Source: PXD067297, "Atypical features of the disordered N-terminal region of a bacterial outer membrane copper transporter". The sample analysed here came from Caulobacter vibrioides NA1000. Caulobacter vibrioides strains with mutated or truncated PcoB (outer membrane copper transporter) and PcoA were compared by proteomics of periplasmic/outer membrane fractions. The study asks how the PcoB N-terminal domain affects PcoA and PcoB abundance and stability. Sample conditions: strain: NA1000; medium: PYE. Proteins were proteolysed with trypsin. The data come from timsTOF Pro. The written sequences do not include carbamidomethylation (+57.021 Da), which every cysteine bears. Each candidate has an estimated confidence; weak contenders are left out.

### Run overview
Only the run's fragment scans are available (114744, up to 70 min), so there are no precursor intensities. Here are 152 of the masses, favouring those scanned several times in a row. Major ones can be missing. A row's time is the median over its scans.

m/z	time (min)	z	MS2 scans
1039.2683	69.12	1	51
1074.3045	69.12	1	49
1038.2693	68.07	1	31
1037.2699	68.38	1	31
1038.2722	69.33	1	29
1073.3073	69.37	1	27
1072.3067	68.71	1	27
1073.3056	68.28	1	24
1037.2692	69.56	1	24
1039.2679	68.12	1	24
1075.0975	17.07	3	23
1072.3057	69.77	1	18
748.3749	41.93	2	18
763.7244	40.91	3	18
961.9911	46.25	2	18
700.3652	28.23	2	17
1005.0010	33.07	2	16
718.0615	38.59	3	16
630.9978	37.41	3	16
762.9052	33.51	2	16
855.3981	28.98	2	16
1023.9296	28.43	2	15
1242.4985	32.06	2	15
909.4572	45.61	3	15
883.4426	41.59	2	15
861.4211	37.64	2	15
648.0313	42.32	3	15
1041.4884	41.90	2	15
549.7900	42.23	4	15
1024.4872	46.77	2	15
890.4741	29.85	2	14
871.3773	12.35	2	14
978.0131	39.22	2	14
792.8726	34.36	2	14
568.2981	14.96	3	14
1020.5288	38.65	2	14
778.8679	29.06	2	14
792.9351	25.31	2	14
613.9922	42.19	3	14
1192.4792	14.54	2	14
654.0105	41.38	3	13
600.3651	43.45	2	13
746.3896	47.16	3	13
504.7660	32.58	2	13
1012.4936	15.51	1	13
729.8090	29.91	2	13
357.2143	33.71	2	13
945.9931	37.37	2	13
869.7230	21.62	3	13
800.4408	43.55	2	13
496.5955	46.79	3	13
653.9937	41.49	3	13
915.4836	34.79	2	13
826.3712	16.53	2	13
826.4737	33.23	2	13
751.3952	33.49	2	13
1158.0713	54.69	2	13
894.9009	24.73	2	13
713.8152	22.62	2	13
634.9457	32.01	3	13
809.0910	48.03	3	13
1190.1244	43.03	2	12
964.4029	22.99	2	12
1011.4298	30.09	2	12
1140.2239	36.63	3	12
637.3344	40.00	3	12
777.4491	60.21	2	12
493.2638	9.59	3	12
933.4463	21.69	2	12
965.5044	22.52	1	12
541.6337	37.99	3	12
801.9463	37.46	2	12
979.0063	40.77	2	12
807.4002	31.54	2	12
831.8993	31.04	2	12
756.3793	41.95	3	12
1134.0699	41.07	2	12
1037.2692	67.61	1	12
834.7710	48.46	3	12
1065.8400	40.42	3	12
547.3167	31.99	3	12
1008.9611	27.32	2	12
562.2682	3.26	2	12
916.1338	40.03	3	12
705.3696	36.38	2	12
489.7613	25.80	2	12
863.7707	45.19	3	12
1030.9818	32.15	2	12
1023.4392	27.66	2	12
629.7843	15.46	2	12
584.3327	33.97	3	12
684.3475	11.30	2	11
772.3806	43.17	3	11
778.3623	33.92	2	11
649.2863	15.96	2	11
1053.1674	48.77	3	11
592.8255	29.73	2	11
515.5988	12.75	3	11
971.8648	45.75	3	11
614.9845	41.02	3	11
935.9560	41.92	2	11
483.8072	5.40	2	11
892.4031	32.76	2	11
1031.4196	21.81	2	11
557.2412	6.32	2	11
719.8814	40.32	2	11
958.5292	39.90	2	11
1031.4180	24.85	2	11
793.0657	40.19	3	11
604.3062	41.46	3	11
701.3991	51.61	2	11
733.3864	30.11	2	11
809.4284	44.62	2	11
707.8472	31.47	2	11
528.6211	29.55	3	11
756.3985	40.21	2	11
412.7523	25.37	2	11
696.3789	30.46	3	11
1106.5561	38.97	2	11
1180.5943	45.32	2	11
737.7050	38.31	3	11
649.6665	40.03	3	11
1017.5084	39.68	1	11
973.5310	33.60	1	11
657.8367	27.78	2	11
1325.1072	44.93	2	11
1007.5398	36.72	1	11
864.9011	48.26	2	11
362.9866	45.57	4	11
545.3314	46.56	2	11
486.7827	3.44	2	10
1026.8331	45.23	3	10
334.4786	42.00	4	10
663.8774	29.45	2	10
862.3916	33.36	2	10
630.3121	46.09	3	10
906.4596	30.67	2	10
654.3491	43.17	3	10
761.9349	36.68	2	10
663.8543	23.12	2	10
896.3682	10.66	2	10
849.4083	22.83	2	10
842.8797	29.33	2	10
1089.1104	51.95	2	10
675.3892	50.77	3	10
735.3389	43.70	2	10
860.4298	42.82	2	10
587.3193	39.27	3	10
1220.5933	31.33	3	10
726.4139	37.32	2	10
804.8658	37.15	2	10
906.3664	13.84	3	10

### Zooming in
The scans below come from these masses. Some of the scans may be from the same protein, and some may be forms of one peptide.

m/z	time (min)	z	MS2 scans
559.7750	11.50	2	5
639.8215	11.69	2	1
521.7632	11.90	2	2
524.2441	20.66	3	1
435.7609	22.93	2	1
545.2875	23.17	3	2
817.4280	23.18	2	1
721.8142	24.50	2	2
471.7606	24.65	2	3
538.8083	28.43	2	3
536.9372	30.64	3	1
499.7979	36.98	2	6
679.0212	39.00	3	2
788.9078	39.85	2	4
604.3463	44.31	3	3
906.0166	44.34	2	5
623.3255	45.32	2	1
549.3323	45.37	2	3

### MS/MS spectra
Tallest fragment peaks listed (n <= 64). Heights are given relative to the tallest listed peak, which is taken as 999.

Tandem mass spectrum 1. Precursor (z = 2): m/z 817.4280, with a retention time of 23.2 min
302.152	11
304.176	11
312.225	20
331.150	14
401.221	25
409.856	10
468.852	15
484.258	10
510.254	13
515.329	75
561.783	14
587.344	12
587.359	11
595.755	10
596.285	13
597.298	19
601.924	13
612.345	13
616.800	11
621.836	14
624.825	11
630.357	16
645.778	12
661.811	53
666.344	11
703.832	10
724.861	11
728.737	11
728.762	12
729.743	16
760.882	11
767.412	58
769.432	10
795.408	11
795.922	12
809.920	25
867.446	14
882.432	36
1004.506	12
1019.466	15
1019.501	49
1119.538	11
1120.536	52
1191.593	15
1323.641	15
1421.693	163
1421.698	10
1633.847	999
Suggested sequence: IVVMATHDHDLVQR [0.99]
Marked peaks: 302.152 int(VMA); 312.225 b3; 401.221 int(VVMA); 510.254 y8 2+; 515.329 y4; 612.345 y5-H2O; 616.800 b11 2+; 630.357 y5; 661.811 y11 2+; 666.344 b12 2+; 760.882 y13 2+; 767.412 y6; 867.446 b8; 882.432 y7; 1004.506 b9; 1019.501 y8; 1119.538 b10; 1120.536 y9; 1191.593 y10; 1421.693 y12; 1633.847 prec

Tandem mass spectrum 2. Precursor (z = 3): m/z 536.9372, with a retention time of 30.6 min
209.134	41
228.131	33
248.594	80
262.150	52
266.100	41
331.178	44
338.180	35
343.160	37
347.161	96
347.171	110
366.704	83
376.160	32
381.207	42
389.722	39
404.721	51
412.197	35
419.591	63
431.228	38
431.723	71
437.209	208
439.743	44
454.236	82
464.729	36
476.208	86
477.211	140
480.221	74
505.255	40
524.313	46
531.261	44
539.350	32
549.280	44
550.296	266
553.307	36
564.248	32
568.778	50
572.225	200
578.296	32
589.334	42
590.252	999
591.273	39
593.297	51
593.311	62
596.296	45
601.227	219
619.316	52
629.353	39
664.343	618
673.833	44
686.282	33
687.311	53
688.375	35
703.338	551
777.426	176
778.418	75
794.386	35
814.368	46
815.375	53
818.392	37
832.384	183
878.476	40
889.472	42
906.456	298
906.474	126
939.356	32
Suggested sequence: ALHDINLEINEGDR [0.99]
Marked peaks: 343.160 int(DIN); 347.171 y3; 437.209 b4; 464.729 y8-NH3 2+; 476.208 y4; 480.221 int(HDIN); 531.261 prec-NH3 3+; 550.296 b5; 578.296 y10-NH3 2+; 590.252 y5; 664.343 b6; 703.338 y6; 777.426 b7; 814.368 y7-H2O; 832.384 y7; 878.476 a8; 906.474 b8

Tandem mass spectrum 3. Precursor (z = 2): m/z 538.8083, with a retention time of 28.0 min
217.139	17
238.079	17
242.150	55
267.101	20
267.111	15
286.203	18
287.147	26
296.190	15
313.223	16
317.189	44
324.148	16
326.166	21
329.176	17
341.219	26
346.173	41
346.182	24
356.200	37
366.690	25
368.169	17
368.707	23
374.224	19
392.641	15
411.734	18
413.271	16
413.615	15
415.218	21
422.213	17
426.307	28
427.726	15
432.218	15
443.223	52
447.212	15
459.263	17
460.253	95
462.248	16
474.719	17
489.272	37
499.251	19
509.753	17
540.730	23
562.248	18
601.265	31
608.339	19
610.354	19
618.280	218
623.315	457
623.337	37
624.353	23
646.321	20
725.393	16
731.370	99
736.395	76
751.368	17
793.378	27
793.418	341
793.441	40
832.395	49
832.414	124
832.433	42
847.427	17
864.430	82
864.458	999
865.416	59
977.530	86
Suggested sequence: VIAGIYSPTR [0.99]
Marked peaks: 242.150 int(IAG); 313.223 a4; 341.219 b4; 356.200 y3-NH3; 368.707 y6 2+; 443.223 y4-NH3; 460.253 y4; 489.272 y9 2+; 623.315 y5; 736.395 y6; 793.418 y7; 847.427 y8-NH3; 864.458 y8; 977.530 y9
Apparently also in the isolation window: MLTLGEDAAR (2+), giving 346.182 b3; 432.218 y4; 459.263 b4; 618.280 y6; 731.370 y7; 832.414 y8

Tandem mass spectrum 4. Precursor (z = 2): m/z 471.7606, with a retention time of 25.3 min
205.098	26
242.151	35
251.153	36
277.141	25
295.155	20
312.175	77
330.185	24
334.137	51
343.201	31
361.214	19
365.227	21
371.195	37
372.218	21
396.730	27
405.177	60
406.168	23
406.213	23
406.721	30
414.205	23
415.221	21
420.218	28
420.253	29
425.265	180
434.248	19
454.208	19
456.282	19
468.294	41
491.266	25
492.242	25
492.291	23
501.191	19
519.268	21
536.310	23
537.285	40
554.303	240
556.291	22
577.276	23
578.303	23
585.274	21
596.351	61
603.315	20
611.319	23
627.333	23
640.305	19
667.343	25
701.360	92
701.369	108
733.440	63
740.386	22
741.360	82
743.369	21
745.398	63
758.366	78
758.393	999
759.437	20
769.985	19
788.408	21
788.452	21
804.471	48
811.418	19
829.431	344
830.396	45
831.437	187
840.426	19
Suggested sequence: LAGFEIHR [0.99]
Marked peaks: 205.098 int(GF); 242.151 b3; 295.155 y2-NH3; 312.175 y2; 334.137 int(GFE); 371.195 y6-NH3 2+; 405.177 int(AGFE); 406.213 y7-H2O 2+; 415.221 y7 2+; 425.265 y3; 537.285 y4-NH3; 554.303 y4; 701.369 y5; 740.386 y6-H2O; 741.360 y6-NH3; 758.393 y6; 811.418 y7-H2O; 829.431 y7

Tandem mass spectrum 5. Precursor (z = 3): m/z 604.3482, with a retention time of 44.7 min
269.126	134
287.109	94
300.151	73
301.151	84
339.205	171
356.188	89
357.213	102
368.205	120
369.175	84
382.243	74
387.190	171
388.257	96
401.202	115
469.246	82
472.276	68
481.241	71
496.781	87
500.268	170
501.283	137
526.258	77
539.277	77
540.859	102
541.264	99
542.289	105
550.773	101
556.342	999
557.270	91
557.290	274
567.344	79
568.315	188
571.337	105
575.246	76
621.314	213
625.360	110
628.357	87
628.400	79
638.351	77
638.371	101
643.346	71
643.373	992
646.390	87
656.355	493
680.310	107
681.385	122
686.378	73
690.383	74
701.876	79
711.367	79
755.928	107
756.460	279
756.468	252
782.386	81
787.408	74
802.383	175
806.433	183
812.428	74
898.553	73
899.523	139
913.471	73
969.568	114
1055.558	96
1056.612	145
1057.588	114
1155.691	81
Suggested sequence: GVVTAEVVSAAALSPAQLK [0.99]
Marked peaks: 301.151 int(SAAA); 339.205 b4-H2O; 357.213 b4; 388.257 y3; 401.202 int(VTAE); 539.277 b6-H2O; 556.342 y5; 557.290 b6; 625.360 y6-H2O; 638.351 b7-H2O; 643.373 y6; 656.355 b7; 756.460 y7; 898.553 y9; 969.568 y10; 1055.558 b12; 1056.612 y11; 1155.691 y12

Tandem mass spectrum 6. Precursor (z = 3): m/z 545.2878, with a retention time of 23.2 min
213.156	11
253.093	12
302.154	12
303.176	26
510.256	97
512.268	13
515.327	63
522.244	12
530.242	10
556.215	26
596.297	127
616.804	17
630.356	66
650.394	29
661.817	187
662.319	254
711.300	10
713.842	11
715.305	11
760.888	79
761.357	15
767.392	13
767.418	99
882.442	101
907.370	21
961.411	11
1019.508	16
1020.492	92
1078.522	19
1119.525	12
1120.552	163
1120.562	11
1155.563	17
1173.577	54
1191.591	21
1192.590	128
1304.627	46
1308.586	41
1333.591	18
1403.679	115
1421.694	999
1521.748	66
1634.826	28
Same neutral mass as scan 1, at another charge and at about the same time. Recurring here: that scan's y7, y8, y8 2+, y9, y10, y11 2+, y12 and y13 2+.
Suggested sequence: IVVMATHDHDLVQR [0.99]
Marked peaks: 213.156 b2; 253.093 int(HD); 302.154 int(VMA); 303.176 y2; 510.256 y8 2+; 515.327 y4; 596.297 y10 2+; 616.804 b11 2+; 630.356 y5; 661.817 y11 2+; 662.319 y11 2+ iso1; 760.888 y13 2+; 767.418 y6; 882.442 y7; 1019.508 y8; 1119.525 b10; 1120.552 y9; 1173.577 y10-H2O; 1191.591 y10; 1304.627 y11-H2O; 1403.679 y12-H2O; 1421.694 y12

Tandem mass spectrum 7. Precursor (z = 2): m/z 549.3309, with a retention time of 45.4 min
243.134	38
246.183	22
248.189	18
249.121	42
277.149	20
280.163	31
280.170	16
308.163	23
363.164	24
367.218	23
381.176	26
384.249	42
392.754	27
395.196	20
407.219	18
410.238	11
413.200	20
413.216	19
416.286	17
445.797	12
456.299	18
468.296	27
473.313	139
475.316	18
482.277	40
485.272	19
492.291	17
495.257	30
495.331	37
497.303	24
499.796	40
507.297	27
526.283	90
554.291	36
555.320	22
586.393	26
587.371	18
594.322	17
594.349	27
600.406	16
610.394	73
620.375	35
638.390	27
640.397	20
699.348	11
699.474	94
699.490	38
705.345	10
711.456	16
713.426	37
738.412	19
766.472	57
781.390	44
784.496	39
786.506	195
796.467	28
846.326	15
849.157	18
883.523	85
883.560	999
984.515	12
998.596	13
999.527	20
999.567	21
Suggested sequence: VDPSLLGGLKV [0.99]
Marked peaks: 246.183 y2; 381.176 b4-H2O; 413.200 int(DPSL); 416.286 y4; 473.313 y5; 482.277 b10-NH3 2+; 499.796 y10 2+; 586.393 y6; 699.474 y7; 786.506 y8; 883.560 y9; 998.596 y10

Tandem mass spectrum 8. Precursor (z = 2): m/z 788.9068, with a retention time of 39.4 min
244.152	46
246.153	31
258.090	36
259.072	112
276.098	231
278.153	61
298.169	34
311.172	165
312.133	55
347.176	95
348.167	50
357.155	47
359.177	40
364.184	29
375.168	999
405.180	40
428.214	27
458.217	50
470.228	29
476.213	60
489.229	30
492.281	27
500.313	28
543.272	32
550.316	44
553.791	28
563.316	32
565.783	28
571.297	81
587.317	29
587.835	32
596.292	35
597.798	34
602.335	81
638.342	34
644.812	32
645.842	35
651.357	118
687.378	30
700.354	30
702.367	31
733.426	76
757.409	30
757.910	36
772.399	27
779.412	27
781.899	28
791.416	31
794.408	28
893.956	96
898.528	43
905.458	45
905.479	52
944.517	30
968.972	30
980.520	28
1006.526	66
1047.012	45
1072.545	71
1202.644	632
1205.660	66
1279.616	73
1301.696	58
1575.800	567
Suggested sequence: M[+15.9949]QVPVTGDAVATLMK [0.99]
Marked peaks: 258.090 b2-H2O; 259.072 b2-NH3; 276.098 b2; 278.153 y2; 311.172 b3-CH4SO; 347.176 a3; 357.155 b3-H2O; 375.168 b3; 492.281 y4; 563.316 y5; 571.297 b5; 651.357 y13 2+; 733.426 y7; 905.479 y9; 1006.526 y10; 1202.644 y12; 1301.696 y13

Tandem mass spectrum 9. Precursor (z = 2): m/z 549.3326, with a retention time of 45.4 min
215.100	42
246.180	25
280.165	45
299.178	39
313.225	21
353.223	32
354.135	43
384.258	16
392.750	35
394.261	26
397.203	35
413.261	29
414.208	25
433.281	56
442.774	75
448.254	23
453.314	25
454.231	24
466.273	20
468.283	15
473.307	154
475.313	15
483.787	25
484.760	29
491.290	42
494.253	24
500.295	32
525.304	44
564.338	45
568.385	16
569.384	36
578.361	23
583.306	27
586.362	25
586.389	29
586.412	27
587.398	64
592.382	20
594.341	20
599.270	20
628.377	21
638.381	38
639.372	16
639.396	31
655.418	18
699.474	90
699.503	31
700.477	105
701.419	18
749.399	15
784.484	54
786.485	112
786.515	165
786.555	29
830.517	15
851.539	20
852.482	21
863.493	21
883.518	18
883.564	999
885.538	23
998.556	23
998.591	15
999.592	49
The same precursor as scan 7 and at about the same time. The peaks in common include that scan's y2, y5, y6, y7, y8, y9 and y10.
Suggested sequence: VDPSLLGGLKV [0.99]
Marked peaks: 215.100 b2; 246.180 y2; 433.281 y9-H2O 2+; 468.283 int(PSLLG); 473.307 y5; 491.290 y10-NH3 2+; 494.253 b5-H2O; 525.304 int(PSLLGG); 586.389 y6; 699.474 y7; 786.515 y8; 852.482 b9; 883.564 y9; 998.591 y10

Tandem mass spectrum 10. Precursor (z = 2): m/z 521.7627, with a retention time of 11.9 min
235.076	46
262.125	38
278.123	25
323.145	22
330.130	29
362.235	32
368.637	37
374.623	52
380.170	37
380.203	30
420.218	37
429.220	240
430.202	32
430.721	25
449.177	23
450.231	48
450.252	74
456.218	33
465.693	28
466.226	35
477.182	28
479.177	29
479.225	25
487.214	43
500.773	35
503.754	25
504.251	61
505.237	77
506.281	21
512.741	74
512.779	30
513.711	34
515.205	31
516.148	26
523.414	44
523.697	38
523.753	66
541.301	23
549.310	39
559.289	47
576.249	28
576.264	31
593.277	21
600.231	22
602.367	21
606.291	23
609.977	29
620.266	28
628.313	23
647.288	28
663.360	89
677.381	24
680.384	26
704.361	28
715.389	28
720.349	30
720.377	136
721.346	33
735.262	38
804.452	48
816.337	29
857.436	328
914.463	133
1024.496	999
Suggested sequence: QGHGNVGFAR [0.99]
Marked peaks: 323.145 b3; 380.170 b4; 429.220 y8 2+; 450.252 y4; 477.182 b5-NH3; 549.310 y5; 576.249 b6-NH3; 593.277 b6; 663.360 y6; 720.377 y7; 857.436 y8; 914.463 y9

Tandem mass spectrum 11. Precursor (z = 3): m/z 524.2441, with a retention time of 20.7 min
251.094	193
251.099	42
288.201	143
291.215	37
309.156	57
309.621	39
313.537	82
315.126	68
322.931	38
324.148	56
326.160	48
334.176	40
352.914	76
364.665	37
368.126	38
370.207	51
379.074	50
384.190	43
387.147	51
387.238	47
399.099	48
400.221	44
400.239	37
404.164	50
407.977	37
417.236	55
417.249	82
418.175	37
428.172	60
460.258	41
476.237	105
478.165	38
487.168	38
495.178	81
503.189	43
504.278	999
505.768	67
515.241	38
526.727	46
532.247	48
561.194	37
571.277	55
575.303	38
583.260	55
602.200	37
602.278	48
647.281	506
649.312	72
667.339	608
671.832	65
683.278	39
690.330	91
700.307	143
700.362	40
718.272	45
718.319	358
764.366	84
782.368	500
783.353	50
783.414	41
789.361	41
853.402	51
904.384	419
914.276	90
Suggested sequence: KSQMGDAADYSEIR [0.99]
Marked peaks: 288.201 y2; 324.148 b6 2+; 334.176 y5 2+; 400.221 y3-NH3; 417.249 y3; 504.278 y4; 532.247 b5; 647.281 b6; 667.339 y5; 700.307 b7-H2O; 718.319 b7; 764.366 y6-H2O; 782.368 y6; 789.361 b8; 853.402 y7; 904.384 b9

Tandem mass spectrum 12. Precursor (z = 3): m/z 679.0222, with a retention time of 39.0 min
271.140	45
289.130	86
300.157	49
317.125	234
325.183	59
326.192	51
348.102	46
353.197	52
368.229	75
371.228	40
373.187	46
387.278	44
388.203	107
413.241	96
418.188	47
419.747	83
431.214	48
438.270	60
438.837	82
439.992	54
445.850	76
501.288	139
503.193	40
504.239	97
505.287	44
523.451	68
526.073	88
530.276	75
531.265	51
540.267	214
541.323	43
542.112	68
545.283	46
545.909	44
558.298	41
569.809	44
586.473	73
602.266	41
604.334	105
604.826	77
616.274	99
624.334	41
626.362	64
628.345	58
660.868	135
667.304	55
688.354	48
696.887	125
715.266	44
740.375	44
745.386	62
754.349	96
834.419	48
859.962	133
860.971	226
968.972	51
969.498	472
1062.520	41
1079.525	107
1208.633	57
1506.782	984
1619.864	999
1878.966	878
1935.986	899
Suggested sequence: VGCVIDAIKPTLTYEEAR [0.99]
Marked peaks: 289.130 a3; 300.157 int(IDA); 317.125 b3; 413.241 int(IDAI); 504.239 y4; 531.265 y9-H2O 2+; 540.267 y9 2+; 660.868 y11 2+; 667.304 y5; 745.386 y13-NH3 2+; 859.962 y15 2+; 1062.520 y9-NH3; 1079.525 y9; 1506.782 y13; 1619.864 y14; 1878.966 y16; 1935.986 y17

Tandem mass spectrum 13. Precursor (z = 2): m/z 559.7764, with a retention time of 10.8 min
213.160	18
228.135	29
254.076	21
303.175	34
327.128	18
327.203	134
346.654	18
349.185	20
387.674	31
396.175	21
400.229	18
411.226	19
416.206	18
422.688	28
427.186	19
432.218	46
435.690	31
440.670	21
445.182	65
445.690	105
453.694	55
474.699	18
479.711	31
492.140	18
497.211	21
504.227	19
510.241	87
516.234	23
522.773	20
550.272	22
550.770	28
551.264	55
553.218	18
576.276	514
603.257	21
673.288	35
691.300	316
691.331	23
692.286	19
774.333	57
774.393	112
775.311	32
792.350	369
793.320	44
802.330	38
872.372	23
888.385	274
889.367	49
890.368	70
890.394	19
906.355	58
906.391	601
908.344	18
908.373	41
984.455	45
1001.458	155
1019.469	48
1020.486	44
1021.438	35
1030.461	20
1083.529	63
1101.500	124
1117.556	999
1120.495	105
Suggested sequence: VLNTDGSEQR [0.99]
Marked peaks: 213.160 b2; 228.135 int(LN); 303.175 y2; 327.203 b3; 387.674 y7-H2O 2+; 411.226 b4-NH3; 432.218 y3; 445.182 y8-NH3 2+; 453.694 y8 2+; 510.241 y9 2+; 550.770 prec-H2O 2+; 551.264 prec-NH3 2+; 576.276 y5; 673.288 y6-H2O; 691.300 y6; 774.333 y7-H2O; 775.311 y7-NH3; 792.350 y7; 888.385 y8-H2O; 889.367 y8-NH3; 906.391 y8; 1001.458 y9-H2O; 1019.469 y9

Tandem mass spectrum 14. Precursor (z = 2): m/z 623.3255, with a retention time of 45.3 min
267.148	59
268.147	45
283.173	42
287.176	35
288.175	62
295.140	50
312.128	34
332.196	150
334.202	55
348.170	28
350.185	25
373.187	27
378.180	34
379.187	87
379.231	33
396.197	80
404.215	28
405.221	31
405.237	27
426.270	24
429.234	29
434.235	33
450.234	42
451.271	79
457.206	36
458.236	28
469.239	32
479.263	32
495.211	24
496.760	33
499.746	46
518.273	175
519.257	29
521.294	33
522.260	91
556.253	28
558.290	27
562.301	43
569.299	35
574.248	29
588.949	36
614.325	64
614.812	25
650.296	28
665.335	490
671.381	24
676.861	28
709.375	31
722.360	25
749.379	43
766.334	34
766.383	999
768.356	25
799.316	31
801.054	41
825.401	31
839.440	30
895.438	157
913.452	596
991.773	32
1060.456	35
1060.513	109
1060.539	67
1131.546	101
Suggested sequence: unidentified
Several fragments fit a peptide of similar m/z: LAFFTFNGTAR (2+), giving 332.196 b3; 479.263 b4; 665.335 y6; 766.383 y7; 913.452 y8

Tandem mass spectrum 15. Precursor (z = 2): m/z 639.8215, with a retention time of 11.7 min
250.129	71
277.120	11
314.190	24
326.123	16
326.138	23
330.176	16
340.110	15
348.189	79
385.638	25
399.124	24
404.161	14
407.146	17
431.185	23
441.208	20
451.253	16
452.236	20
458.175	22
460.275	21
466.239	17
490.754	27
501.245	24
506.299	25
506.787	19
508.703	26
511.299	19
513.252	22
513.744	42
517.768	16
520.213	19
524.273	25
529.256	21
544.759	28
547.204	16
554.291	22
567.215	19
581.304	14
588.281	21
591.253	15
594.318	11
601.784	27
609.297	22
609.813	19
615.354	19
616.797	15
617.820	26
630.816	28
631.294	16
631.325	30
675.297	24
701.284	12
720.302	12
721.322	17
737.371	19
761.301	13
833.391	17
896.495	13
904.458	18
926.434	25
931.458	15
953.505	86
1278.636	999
Suggested sequence: unidentified

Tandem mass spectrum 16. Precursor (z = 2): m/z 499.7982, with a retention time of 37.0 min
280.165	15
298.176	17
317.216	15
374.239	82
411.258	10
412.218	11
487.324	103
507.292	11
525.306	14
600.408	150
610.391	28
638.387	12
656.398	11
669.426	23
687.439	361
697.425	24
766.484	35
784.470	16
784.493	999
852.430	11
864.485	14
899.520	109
Compared with scan 7, the neutral mass is about 99.07 Da lighter. Shifted by that mass: scan 7's y4 to 317.216 (y3 here), y5 to 374.239 (y4 here), y6 to 487.324 (y5 here), y7 to 600.408 (y6 here), y8 to 687.439 (y7 here).
Suggested sequence: VDPSLLGGLK [0.99]
Marked peaks: 280.165 int(PSL-H2O); 298.176 int(PSL); 317.216 y3; 374.239 y4; 411.258 int(PSLL); 487.324 y5; 525.306 int(PSLLGG); 600.408 y6; 669.426 y7-H2O; 687.439 y7; 766.484 y8-H2O; 784.493 y8; 899.520 y9

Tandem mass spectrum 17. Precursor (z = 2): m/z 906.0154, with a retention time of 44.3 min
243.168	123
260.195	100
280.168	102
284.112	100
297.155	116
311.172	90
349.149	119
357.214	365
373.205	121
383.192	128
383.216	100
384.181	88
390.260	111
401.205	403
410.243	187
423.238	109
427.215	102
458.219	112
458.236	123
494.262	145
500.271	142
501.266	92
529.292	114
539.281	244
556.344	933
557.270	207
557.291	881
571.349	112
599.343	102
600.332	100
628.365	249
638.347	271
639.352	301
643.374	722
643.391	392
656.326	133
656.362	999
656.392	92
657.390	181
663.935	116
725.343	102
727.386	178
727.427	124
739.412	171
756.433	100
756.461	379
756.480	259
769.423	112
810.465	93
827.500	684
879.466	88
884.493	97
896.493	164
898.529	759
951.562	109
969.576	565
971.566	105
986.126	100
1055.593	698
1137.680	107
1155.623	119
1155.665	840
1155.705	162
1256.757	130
The same neutral mass as scan 5, at another charge and at about the same time. Shared peaks include that scan's b4, b6, b7, y5, y6, y7, y10 and y12.
Suggested sequence: GVVTAEVVSAAALSPAQLK [0.99]
Marked peaks: 243.168 y2-NH3; 260.195 y2; 297.155 int(PAQ); 357.214 b4; 401.205 int(VTAE); 410.243 b5-H2O; 539.281 b6-H2O; 556.344 y5; 557.291 b6; 628.365 a7; 638.347 b7-H2O; 643.374 y6; 656.362 b7; 756.461 y7; 769.423 y16-H2O 2+; 810.465 y8-NH3; 827.500 y8; 898.529 y9; 951.562 y10-H2O; 969.576 y10; 1055.593 b12; 1137.680 y12-H2O; 1155.665 y12

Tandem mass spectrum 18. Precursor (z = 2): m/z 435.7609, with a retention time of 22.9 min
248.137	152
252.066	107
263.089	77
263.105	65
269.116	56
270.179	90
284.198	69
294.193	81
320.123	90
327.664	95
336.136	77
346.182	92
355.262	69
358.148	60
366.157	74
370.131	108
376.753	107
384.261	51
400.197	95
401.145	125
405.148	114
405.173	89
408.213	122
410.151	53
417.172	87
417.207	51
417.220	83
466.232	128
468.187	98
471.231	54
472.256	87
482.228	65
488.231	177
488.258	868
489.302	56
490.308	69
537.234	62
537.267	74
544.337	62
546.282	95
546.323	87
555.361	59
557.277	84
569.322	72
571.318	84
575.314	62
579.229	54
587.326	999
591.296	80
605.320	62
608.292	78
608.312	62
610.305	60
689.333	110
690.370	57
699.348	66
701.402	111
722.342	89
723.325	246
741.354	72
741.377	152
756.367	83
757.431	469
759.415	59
Suggested sequence: LGLVAANGR [0.99]
Marked peaks: 270.179 int(GLV); 284.198 b3; 346.182 y3; 400.197 y4-NH3; 417.220 y4; 471.231 y5-NH3; 488.258 y5; 587.326 y6; 757.431 y8

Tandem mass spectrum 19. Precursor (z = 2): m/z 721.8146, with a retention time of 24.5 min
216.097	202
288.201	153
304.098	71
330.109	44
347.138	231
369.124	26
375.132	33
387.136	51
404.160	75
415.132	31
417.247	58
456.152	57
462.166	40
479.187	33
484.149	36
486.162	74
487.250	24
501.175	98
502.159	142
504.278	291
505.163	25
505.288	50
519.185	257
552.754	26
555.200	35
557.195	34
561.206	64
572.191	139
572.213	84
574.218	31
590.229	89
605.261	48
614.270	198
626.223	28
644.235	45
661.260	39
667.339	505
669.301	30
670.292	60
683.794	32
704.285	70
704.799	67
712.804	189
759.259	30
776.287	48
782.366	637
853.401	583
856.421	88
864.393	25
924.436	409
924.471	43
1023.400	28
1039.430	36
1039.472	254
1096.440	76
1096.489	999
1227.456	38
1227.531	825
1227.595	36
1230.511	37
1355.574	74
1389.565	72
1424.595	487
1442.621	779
Compared with scan 11, this peptide measures about 128.10 Da lighter. Shared peaks include scan 11's y2, y3, y4, y5, y6 and y7. Moved by the same mass: that scan's b5 to 404.160 (b4 here), b6 to 519.185 (b5 here), b7 to 590.229 (b6 here), b8 to 661.260 (b7 here), b9 to 776.287 (b8 here).
Suggested sequence: SQMGDAADYSEIR [0.99]
Marked peaks: 216.097 b2; 288.201 y2; 304.098 int(MGD); 330.109 b3-NH3; 347.138 b3; 375.132 int(MGDA); 387.136 b4-NH3; 404.160 b4; 417.247 y3; 487.250 y4-NH3; 501.175 b5-H2O; 502.159 b5-NH3; 504.278 y4; 519.185 b5; 572.213 b6-H2O; 590.229 b6; 605.261 y11-H2O 2+; 614.270 y11 2+; 644.235 b7-NH3; 661.260 b7; 667.339 y5; 669.301 y12-H2O 2+; 712.804 prec-H2O 2+; 759.259 b8-NH3; 776.287 b8; 782.366 y6; 853.401 y7; 924.436 y8; 1039.472 y9; 1096.489 y10; 1227.531 y11; 1355.574 y12; 1442.621 prec

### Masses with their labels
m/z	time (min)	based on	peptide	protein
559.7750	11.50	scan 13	VLNTDGSEQR	Rhamnosyl transferase (A0A0H3C6Z5)
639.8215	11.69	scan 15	no label	-
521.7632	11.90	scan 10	QGHGNVGFAR	Rhamnosyl transferase (A0A0H3C6Z5)
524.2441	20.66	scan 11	KSQMGDAADYSEIR	CCNA_03352
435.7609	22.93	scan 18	LGLVAANGR	atpH
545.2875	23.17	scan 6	IVVMATHDHDLVQR	ABC-type polysaccharide/polyol phosphate transport system, ATPase component (A0A0H3C5B4)
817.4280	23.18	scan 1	IVVMATHDHDLVQR	ABC-type polysaccharide/polyol phosphate transport system, ATPase component (A0A0H3C5B4)
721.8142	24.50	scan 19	SQMGDAADYSEIR	CCNA_03352
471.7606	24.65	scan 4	LAGFEIHR	Rhamnosyl transferase (A0A0H3C6Z5)
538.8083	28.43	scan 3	VIAGIYSPTR	ABC-type polysaccharide/polyol phosphate transport system, ATPase component (A0A0H3C5B4)
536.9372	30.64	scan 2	ALHDINLEINEGDR	ABC-type polysaccharide/polyol phosphate transport system, ATPase component (A0A0H3C5B4)
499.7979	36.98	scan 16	VDPSLLGGLK	atpH
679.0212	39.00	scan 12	VGCVIDAIKPTLTYEEAR	Uncharacterized protein (A0A0H3C6A8)
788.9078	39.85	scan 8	M[+15.9949]QVPVTGDAVATLMK	CCNA_03352
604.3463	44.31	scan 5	GVVTAEVVSAAALSPAQLK	atpH
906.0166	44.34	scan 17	GVVTAEVVSAAALSPAQLK	atpH
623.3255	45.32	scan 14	no label	-
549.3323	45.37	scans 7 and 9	VDPSLLGGLKV	atpH

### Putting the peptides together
- Scans 1, 2, 3 and 6: 3 peptides of ABC-type polysaccharide/polyol phosphate transport system, ATPase component (CCNA_00670, A0A0H3C5B4). These scans cover residues 49-62, 79-88 and 206-219 of its 250 residues.
- Scans 4, 10 and 13: 3 peptides of Rhamnosyl transferase (CCNA_00497, A0A0H3C6Z5). These scans cover residues 80-89, 137-146 and 172-179 of its 308 residues.
- Scans 5, 7, 9, 16, 17 and 18: 4 peptides of ATP synthase subunit delta (atpH, B8H5I3). These scans cover residues 83-91, 111-129 and 149-159 of its 184 residues.
- Scans 8, 11 and 19: 3 peptides of Probable transcriptional regulatory protein CCNA_03352 (CCNA_03352, B8H462). These scans cover residues 72-85 and 208-222 of its 251 residues.